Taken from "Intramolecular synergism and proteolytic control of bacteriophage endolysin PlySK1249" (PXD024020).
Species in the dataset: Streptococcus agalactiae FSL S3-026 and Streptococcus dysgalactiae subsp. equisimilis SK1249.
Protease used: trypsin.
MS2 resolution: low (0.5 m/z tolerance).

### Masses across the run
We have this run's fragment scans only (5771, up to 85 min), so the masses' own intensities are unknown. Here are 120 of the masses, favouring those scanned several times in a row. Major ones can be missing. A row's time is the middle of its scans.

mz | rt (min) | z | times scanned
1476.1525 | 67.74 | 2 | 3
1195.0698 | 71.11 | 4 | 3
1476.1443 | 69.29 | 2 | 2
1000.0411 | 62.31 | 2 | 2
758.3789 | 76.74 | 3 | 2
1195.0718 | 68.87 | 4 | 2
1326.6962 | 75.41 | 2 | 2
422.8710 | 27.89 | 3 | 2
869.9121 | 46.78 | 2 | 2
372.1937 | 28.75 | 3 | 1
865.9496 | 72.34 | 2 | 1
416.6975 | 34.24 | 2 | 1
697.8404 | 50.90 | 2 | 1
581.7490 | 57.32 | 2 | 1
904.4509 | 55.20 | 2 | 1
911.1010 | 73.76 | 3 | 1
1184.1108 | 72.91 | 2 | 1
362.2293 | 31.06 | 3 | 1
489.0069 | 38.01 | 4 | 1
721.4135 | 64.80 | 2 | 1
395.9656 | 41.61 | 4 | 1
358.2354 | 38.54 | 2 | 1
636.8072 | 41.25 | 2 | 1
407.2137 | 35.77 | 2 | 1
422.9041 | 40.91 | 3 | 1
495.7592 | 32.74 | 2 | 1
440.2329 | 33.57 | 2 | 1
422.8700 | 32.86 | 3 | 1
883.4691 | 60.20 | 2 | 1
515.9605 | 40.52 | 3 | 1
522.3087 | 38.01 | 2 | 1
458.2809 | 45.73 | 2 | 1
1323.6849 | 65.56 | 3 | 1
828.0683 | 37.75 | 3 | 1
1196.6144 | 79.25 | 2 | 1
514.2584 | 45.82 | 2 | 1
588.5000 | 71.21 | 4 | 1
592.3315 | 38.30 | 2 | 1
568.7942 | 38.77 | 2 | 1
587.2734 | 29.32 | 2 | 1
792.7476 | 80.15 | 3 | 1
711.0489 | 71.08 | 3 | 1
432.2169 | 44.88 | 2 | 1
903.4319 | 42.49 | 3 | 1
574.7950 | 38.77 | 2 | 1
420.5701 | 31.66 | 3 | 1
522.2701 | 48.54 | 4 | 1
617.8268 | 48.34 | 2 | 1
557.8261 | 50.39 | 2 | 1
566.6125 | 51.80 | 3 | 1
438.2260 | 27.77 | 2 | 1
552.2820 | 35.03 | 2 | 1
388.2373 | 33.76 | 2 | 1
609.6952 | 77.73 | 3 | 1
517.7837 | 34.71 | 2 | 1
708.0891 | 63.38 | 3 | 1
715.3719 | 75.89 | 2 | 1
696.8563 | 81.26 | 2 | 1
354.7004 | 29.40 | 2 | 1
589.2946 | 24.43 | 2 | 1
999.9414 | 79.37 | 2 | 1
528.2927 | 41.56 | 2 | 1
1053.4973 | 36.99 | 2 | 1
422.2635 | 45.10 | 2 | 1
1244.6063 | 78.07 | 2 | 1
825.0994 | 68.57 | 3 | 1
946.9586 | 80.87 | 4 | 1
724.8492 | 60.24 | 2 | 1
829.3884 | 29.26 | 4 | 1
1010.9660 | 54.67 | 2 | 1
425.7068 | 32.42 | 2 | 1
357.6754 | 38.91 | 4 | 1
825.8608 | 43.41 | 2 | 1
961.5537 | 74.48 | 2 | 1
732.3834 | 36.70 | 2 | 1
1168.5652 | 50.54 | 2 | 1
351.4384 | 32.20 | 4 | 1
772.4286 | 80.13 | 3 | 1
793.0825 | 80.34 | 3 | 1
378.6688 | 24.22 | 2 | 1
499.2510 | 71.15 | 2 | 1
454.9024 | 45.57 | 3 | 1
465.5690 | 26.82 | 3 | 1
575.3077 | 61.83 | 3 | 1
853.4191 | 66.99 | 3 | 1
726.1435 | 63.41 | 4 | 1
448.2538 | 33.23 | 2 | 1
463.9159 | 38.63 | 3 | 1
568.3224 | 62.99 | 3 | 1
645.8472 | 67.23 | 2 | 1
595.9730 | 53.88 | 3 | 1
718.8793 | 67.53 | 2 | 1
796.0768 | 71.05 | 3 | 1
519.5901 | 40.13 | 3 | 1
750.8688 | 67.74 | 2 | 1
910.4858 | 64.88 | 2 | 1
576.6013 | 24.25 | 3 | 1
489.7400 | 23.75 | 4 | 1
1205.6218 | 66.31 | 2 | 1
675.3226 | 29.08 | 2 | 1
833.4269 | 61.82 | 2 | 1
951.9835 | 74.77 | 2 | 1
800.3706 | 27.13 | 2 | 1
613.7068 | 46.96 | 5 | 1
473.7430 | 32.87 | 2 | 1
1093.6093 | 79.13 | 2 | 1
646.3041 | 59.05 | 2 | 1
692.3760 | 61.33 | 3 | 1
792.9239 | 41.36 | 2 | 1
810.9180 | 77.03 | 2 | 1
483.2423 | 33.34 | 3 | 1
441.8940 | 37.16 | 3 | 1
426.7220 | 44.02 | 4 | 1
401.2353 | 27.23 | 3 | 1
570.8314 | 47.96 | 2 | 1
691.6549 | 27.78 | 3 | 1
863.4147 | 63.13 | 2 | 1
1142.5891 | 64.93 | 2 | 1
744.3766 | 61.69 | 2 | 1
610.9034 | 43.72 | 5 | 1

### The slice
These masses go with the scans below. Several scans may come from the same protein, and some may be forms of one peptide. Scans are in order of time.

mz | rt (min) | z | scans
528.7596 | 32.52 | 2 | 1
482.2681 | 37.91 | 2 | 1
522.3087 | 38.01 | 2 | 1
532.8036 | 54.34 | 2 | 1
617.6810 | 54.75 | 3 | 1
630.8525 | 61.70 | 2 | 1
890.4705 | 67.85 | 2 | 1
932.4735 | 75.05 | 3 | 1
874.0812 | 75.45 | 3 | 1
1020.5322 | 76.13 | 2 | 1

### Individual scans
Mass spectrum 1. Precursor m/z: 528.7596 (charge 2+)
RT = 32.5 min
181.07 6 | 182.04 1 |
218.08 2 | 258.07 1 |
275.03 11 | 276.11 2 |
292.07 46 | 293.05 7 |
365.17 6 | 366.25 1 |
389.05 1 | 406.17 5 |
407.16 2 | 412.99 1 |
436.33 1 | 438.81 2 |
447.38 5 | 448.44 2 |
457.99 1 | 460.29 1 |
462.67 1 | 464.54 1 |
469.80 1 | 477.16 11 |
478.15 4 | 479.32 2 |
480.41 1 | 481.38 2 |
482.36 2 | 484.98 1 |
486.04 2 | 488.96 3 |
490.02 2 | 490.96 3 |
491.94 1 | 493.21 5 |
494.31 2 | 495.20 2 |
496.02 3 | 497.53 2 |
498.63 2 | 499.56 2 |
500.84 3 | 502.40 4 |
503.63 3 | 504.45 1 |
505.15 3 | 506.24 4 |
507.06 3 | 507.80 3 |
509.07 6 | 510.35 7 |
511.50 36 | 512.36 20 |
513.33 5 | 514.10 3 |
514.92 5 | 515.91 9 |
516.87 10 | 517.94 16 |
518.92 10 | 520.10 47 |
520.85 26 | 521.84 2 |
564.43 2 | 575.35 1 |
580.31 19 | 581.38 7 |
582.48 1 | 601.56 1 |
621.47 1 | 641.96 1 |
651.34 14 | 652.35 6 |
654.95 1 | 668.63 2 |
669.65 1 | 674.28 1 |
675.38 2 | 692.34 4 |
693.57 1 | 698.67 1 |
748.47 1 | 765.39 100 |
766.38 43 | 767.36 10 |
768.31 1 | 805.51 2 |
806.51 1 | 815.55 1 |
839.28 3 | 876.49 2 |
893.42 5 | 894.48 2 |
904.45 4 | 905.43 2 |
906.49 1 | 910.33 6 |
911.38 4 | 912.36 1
Fragment annotation: y2 = 218.08, b2-NH3 = 275.03, b2 = 292.07, y3 = 365.17, y3 M+1 = 366.25, b3 = 406.17, b3 M+1 = 407.16, b4 = 477.16, b4 M+1 = 478.15, y4 = 493.21, y4 M+1 = 494.31, precursor-H2O²⁺ = 520.10, y5 = 580.31, y5 M+1 = 581.38, y6 = 651.34, y6 M+1 = 652.35, b6 = 692.34, y7 = 765.39, y7 M+1 = 766.38, b7 = 839.28, b8 = 910.33, b8 M+1 = 911.38
Putative peptide: YQNASQFAK [very strong]

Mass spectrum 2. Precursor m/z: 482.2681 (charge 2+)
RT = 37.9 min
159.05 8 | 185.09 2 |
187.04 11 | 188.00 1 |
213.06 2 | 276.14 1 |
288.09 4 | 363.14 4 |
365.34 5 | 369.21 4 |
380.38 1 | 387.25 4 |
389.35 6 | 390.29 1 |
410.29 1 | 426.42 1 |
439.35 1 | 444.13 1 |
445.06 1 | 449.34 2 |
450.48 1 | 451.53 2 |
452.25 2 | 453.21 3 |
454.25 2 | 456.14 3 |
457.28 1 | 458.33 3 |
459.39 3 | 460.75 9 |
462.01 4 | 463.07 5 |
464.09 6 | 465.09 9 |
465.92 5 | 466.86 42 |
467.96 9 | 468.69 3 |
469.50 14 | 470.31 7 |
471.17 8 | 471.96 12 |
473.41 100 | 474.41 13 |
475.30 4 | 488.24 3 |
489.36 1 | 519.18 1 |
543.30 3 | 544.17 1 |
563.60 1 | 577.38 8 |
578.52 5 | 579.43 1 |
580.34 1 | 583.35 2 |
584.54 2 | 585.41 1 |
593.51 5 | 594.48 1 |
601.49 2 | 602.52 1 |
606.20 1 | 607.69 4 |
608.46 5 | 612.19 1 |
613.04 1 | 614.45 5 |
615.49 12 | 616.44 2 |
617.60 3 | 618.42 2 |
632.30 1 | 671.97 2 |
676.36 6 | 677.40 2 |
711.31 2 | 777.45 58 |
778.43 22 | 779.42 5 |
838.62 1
Fragment annotation: a2 = 159.05, b2 = 187.04, b3 = 288.09, y3 = 363.14, b4-H2O = 369.21, b4 = 387.25, y4-H2O = 458.33, precursor-H2O²⁺ = 473.41, b5 = 488.24, b5 M+1 = 489.36, y5 = 577.38, b6-H2O = 583.35, b6 = 601.49, y6 = 676.36, y6 M+1 = 677.40, y7 = 777.45, y7 M+1 = 778.43
Putative peptide: SVTVTISEK [weak]

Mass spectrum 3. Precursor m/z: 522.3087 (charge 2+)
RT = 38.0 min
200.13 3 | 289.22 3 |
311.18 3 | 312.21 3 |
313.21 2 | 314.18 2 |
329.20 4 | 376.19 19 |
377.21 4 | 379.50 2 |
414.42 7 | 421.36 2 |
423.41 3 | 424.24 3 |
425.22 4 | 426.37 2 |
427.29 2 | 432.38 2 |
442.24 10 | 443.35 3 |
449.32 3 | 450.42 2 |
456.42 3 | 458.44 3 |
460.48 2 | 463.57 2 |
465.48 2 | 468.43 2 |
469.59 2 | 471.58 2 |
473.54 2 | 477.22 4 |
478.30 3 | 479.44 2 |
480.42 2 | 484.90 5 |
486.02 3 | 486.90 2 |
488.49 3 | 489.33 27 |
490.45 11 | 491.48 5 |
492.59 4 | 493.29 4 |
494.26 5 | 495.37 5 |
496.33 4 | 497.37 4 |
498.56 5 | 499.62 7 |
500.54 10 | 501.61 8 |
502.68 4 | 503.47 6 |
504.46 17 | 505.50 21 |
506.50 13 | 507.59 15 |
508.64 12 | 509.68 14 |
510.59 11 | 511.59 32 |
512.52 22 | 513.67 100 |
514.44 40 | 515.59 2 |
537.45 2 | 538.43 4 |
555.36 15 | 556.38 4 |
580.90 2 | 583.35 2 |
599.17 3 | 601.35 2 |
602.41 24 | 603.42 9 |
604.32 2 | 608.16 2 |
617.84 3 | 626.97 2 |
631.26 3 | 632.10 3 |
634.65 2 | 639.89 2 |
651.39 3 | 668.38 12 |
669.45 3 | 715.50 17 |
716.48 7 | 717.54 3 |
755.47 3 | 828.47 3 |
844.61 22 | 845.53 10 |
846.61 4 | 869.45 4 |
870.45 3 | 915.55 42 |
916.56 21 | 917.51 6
Fragment annotation: b2 = 200.13, y2 = 289.22, b3-H2O = 311.18, b3 = 329.20, y3 = 376.19, y3 M+1 = 377.21, b4-H2O = 424.24, b4-NH3 = 425.22, b4 = 442.24, b4 M+1 = 443.35, y4 = 489.33, y4 M+1 = 490.45, precursor-H2O²⁺ = 513.67, b5-NH3 = 538.43, b5 = 555.36, b5 M+1 = 556.38, y5 = 602.41, y5 M+1 = 603.42, b6-NH3 = 651.39, b6 = 668.38, b6 M+1 = 669.45, y6 = 715.50, y6 M+1 = 716.48, b7 = 755.47, y7 = 844.61, y7 M+1 = 845.53, b8 = 869.45, b8 M+1 = 870.45, y8 = 915.55, y8 M+1 = 916.56
Putative peptide: KAELLLSNR [strong]

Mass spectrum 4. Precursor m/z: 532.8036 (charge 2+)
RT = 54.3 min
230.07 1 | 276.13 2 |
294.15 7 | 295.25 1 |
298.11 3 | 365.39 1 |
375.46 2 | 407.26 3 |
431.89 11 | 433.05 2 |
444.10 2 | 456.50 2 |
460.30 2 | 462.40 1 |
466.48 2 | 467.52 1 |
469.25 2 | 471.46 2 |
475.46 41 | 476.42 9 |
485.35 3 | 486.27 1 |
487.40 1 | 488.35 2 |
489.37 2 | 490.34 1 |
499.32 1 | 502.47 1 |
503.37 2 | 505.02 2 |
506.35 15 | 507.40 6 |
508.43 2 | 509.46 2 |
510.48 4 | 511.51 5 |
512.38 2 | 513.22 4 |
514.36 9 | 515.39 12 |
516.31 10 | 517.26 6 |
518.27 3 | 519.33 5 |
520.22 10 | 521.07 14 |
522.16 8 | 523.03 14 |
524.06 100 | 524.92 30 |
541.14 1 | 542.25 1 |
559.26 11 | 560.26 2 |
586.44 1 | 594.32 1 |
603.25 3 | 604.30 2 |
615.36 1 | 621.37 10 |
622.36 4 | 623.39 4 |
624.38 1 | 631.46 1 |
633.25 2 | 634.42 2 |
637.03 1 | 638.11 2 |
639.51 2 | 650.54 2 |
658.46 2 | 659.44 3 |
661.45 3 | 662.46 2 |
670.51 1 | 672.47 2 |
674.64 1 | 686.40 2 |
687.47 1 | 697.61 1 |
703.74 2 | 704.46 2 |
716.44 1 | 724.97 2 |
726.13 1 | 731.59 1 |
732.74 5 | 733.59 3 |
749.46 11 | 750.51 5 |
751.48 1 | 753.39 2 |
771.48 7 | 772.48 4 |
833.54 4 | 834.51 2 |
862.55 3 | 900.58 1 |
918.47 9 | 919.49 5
Fragment annotation: y2 = 294.15, b3-H2O = 298.11, y3 = 407.26, y7²⁺ = 431.89, y8²⁺ = 475.46, y4 = 506.35, y4 M+1 = 507.40, precursor-H2O²⁺ = 524.06, b5 = 559.26, b5 M+1 = 560.26, y5 = 621.37, y5 M+1 = 622.36, b6 = 658.46, y6 = 749.46, y6 M+1 = 750.51, b7-H2O = 753.39, b7 = 771.48, b7 M+1 = 772.48, y7 = 862.55, b8 = 918.47, b8 M+1 = 919.49
Putative peptide: DSLKDVLFK [very strong]

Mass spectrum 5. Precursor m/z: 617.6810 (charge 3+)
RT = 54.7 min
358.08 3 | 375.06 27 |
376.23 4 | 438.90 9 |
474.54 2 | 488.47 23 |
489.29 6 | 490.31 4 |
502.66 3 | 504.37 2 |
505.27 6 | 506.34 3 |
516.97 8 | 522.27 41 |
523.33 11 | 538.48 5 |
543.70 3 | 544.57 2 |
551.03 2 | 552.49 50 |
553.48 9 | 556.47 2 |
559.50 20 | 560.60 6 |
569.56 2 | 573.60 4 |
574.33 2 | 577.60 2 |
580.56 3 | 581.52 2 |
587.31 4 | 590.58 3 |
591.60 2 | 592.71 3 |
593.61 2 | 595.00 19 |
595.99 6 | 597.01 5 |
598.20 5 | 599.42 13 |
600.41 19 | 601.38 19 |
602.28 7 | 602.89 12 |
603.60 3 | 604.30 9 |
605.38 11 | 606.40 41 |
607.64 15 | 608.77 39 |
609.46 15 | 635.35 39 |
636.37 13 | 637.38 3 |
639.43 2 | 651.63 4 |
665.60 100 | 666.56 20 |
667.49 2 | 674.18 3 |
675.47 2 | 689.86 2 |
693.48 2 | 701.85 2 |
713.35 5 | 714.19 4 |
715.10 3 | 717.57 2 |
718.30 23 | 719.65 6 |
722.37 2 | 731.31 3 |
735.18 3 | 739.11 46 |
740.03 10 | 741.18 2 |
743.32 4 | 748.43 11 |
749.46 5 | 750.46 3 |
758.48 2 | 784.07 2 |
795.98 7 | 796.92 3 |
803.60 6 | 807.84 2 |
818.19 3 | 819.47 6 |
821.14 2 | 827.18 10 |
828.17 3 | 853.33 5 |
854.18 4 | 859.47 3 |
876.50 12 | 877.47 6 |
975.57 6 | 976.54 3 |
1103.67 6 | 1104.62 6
Fragment annotation: b9²⁺ or y8²⁺ = 438.90, y9²⁺ or b10²⁺ = 488.47, y4 = 522.27, y4 M+1 = 523.33, y11²⁺ or b12²⁺ = 552.49, b13²⁺ = 608.77, y5 = 635.35, y5 M+1 = 636.37, b14²⁺ = 665.60, b15²⁺ = 739.11, y6 or b7 = 748.43, y7 = 819.47, y16²⁺ = 827.18, y8 or b9 = 876.50
Putative peptide: VVNAINHGAVGAIIFNNK [very strong]

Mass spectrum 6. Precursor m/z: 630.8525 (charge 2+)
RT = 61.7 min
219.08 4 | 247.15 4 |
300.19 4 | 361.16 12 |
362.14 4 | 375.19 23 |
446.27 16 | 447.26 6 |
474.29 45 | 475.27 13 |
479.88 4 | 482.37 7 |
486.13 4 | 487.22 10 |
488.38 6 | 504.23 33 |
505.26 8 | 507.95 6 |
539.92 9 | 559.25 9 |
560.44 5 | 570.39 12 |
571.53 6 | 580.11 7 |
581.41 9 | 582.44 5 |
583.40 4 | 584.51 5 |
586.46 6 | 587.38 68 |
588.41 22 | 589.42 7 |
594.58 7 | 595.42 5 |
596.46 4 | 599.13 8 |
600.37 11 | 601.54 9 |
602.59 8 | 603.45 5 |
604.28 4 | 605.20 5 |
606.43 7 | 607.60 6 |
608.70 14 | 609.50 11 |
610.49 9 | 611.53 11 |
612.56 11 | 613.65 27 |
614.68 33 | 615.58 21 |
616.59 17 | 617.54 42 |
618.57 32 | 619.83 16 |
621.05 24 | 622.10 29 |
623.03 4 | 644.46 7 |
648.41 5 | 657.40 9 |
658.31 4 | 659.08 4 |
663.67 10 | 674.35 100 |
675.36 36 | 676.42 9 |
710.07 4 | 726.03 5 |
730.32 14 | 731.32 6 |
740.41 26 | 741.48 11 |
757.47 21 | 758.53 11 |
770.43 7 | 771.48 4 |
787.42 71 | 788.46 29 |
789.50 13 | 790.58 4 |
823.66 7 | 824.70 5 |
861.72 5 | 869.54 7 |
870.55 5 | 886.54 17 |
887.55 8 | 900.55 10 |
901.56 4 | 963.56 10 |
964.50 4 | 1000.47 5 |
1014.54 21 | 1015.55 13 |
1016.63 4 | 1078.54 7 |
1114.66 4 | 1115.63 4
Fragment annotation: a2 = 219.08, b2 = 247.15, b3 = 361.16, b3 M+1 = 362.14, y3 = 375.19, a4 = 446.27, b4 = 474.29, b4 M+1 = 475.27, y4-NH3 = 487.22, y4 = 504.23, y4 M+1 = 505.26, b5-NH3 = 570.39, y10²⁺ = 581.41, b5 = 587.38, b5 M+1 = 588.41, y5 = 617.54, precursor-H2O²⁺ = 622.10, b6 = 644.46, y6 = 674.35, y6 M+1 = 675.36, b7-NH3 = 740.41, b7-NH3 M+1 = 741.48, b7 = 757.47, b7 M+1 = 758.53, y7-NH3 = 770.43, y7 = 787.42, y7 M+1 = 788.46, b8-NH3 = 869.54, b8-NH3 M+1 = 870.55, b8 = 886.54, b8 M+1 = 887.55, y8 = 900.55, y8 M+1 = 901.56, b9 = 1000.47, y9 = 1014.54, y9 M+1 = 1015.55, b10 = 1114.66
Putative peptide: VFNIIGLENNK [very strong]

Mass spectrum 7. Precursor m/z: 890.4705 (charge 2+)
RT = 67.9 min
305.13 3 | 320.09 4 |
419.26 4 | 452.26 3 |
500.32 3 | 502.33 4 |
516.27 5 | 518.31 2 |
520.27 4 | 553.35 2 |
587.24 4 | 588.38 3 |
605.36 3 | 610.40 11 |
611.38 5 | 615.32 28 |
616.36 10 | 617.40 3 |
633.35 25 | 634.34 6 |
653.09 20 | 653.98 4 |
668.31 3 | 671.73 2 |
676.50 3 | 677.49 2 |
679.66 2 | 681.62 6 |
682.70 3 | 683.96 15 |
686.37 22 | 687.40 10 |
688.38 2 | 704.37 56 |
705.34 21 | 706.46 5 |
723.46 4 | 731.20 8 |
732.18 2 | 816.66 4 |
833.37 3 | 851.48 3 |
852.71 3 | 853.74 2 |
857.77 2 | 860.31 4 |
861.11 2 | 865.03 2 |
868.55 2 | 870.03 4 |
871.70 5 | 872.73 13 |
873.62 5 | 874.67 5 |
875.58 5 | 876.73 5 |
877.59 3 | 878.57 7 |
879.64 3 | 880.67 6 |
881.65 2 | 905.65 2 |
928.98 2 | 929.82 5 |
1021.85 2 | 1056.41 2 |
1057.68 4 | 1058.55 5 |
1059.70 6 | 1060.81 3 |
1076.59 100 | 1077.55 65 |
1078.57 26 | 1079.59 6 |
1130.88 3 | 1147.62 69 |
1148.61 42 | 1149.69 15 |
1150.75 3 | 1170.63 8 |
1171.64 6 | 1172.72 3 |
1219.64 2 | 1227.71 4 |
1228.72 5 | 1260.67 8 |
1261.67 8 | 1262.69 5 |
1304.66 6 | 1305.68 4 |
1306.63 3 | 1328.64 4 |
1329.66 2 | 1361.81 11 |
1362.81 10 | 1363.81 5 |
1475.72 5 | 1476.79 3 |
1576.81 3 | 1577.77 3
Fragment annotation: y3 = 305.13, b3 = 320.09, b4 = 419.26, y4 = 452.26, b5-H2O = 502.33, b5 = 520.27, y5 = 553.35, a6 = 605.36, y6 = 610.40, y6 M+1 = 611.38, b6-H2O = 615.32, b6-H2O M+1 = 616.36, b6 = 633.35, b6 M+1 = 634.34, b7-H2O = 686.37, b7-H2O M+1 = 687.40, b7 = 704.37, b7 M+1 = 705.34, y7 = 723.46, y14²⁺ = 731.20, y8 = 851.48, b10 = 1057.68, y10-H2O = 1058.55, y10 = 1076.59, y10 M+1 = 1077.55, y11 = 1147.62, y11 M+1 = 1148.61, b11 = 1170.63, b11 M+1 = 1171.64, b12 = 1227.71, y12 = 1260.67, b13 = 1328.64, b13 M+1 = 1329.66, y13 = 1361.81, y13 M+1 = 1362.81, b14 = 1475.72, b14 M+1 = 1476.79, b15 = 1576.81, b15 M+1 = 1577.77
Putative peptide: DGFVTLAPQQLGTFTGK [very strong]

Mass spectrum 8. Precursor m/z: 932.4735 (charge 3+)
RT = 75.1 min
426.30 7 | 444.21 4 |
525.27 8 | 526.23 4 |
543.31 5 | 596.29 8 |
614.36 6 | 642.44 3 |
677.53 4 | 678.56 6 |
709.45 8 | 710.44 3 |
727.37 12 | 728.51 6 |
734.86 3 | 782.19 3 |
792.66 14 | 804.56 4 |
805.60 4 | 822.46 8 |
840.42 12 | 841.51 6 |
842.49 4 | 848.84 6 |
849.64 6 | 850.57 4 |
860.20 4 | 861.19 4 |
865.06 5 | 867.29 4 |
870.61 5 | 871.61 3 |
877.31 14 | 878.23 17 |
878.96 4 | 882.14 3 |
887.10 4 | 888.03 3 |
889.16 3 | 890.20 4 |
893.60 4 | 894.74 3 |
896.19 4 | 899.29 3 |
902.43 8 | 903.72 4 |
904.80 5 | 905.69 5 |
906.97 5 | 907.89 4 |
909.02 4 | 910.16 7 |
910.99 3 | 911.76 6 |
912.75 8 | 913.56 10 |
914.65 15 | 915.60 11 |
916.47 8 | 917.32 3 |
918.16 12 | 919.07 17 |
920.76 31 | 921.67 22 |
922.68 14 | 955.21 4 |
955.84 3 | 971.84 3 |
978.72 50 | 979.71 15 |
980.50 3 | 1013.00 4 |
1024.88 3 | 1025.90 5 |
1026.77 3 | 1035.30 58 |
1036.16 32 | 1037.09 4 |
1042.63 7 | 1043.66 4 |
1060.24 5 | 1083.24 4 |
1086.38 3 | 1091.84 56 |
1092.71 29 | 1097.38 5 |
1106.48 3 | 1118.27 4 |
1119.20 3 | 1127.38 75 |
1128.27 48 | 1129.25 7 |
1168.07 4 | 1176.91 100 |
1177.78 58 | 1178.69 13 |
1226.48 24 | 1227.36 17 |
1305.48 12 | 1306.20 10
Fragment annotation: b5 = 444.21, b6-H2O = 525.27, b6-H2O M+1 = 526.23, b6 = 543.31, b8-H2O = 709.45, b8-H2O M+1 = 710.44, b8 = 727.37, b8 M+1 = 728.51, y14²⁺ = 792.66, b9 = 840.42, b9 M+1 = 841.51, y16²⁺ = 877.31, y26³⁺ = 913.56, y17²⁺ = 920.76, y18²⁺ = 978.72, y19²⁺ = 1035.30, b11 = 1042.63, b11 M+1 = 1043.66, y20²⁺ = 1091.84, y21²⁺ = 1127.38, y22²⁺ = 1176.91, y23²⁺ = 1226.48, y25²⁺ = 1305.48
Putative peptide: GEGTVVAIIDSGLDINHDALQLNDSTK [very strong]

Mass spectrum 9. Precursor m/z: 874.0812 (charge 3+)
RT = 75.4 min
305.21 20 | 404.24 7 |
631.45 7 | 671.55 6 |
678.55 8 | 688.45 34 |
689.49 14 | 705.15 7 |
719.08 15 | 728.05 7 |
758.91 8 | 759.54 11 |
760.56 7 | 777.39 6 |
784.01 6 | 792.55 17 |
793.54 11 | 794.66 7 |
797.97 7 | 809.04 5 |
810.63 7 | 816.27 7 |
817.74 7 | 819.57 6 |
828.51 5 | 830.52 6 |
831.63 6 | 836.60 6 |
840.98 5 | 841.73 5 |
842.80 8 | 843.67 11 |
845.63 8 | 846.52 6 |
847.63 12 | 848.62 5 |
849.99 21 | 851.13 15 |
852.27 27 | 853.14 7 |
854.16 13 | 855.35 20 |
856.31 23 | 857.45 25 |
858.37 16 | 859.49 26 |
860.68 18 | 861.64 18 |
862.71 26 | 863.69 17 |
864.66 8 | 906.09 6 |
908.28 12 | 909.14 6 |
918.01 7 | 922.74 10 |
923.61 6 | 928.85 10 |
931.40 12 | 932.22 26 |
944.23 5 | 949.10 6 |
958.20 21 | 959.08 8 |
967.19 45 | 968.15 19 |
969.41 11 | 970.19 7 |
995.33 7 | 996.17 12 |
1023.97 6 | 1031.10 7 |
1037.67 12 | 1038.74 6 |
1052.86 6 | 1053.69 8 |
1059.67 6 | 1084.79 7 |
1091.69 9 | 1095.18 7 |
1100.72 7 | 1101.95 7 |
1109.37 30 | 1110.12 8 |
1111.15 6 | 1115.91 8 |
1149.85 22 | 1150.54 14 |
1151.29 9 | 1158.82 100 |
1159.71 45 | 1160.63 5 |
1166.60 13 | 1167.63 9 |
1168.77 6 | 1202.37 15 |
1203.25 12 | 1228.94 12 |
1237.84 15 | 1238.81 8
Fragment annotation: y3 = 305.21, y4 = 404.24, y6 = 631.45, y7 = 688.45, y7 M+1 = 689.49, b12-H2O²⁺ = 719.08, b12²⁺ = 728.05, y8 = 759.54, y8 M+1 = 760.56, b13²⁺ = 792.55, b14²⁺ = 849.99, b15²⁺ = 931.40, b16²⁺ = 967.19, y10 = 1037.67, y10 M+1 = 1038.74, b19²⁺ = 1109.37, b20²⁺ = 1158.82, y11 = 1166.60, y11 M+1 = 1167.63, b21²⁺ = 1202.37
Putative peptide: EVNDFSHVYYTVEDYAGNLVSAK [very strong]

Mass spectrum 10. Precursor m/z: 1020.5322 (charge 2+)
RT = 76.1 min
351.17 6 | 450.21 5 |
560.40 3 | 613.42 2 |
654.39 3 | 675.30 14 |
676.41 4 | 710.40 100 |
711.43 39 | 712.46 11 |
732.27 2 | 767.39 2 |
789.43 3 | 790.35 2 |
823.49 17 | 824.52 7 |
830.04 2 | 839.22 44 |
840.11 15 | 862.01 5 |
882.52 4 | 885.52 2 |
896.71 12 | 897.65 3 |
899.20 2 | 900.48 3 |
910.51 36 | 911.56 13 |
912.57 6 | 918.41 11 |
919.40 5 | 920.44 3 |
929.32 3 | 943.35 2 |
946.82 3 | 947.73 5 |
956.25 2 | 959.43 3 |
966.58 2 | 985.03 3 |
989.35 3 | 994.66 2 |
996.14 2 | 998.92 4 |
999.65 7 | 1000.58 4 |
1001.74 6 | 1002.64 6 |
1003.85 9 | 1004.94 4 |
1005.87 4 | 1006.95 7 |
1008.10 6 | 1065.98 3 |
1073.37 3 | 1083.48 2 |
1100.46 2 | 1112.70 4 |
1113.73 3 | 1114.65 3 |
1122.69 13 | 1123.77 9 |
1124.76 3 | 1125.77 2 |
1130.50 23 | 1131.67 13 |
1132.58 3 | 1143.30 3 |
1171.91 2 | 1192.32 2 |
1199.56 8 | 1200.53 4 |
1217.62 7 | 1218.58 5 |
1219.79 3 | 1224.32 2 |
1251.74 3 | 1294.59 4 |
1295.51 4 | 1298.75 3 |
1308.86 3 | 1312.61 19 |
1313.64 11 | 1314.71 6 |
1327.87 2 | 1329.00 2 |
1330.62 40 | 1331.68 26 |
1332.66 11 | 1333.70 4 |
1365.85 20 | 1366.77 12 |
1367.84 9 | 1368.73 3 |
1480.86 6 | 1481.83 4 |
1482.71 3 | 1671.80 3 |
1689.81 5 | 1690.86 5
Fragment annotation: y3 = 351.17, y4 = 450.21, b5 = 560.40, y5 = 613.42, b6 = 675.30, b6 M+1 = 676.41, y6 = 710.40, y6 M+1 = 711.43, b7 = 732.27, b8 = 789.43, y7 = 823.49, y7 M+1 = 824.52, y16²⁺ = 839.22, y17²⁺ = 896.71, b9-H2O = 900.48, y8 = 910.51, y8 M+1 = 911.56, b9 = 918.41, b9 M+1 = 919.40, y10 = 1122.69, y10 M+1 = 1123.77, b11 = 1130.50, b11 M+1 = 1131.67, b12-H2O = 1199.56, b12-H2O M+1 = 1200.53, b12 = 1217.62, b12 M+1 = 1218.58, y11 = 1251.74, y12 = 1308.86, b13-H2O = 1312.61, b13-H2O M+1 = 1313.64, b13 = 1330.62, b13 M+1 = 1331.68, y13 = 1365.85, y13 M+1 = 1366.77, y14 = 1480.86, y14 M+1 = 1481.83, b16-H2O = 1671.80, b16 = 1689.81, b16 M+1 = 1690.86
Putative peptide: FTDPVDGGEVLSIPYVGFK [strong]

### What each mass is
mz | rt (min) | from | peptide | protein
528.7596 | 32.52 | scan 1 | YQNASQFAK | Serine endopeptidase ScpC (A0A7Z7K7Z7)
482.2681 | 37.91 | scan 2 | SVTVTISEK (uncertain) | Serine endopeptidase ScpC (A0A7Z7K7Z7), if the peptide is right
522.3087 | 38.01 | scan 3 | KAELLLSNR | Serine endopeptidase ScpC (A0A7Z7K7Z7)
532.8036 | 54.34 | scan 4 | DSLKDVLFK | Serine endopeptidase ScpC (A0A7Z7K7Z7)
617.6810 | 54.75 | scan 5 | VVNAINHGAVGAIIFNNK | Serine endopeptidase ScpC (A0A7Z7K7Z7)
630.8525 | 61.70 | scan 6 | VFNIIGLENNK | Serine endopeptidase ScpC (A0A7Z7K7Z7)
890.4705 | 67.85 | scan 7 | DGFVTLAPQQLGTFTGK | Serine endopeptidase ScpC (A0A7Z7K7Z7)
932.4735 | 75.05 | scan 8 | GEGTVVAIIDSGLDINHDALQLNDSTK | Serine endopeptidase ScpC (A0A7Z7K7Z7)
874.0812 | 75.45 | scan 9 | EVNDFSHVYYTVEDYAGNLVSAK | Serine endopeptidase ScpC (A0A7Z7K7Z7)
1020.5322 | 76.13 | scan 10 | FTDPVDGGEVLSIPYVGFK | Serine endopeptidase ScpC (A0A7Z7K7Z7)

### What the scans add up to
- Scans 1, 3, 4, 5, 6, 7, 8, 9 and 10: 9 peptides of Serine endopeptidase ScpC (scpA_2, A0A7Z7K7Z7). These scans cover residues 163-189, 384-394, 455-472, 690-706, 747-765, 1045-1067, 1157-1165, 1420-1428 and 1437-1445 of its 1571 residues. Scan 2 may belong here too.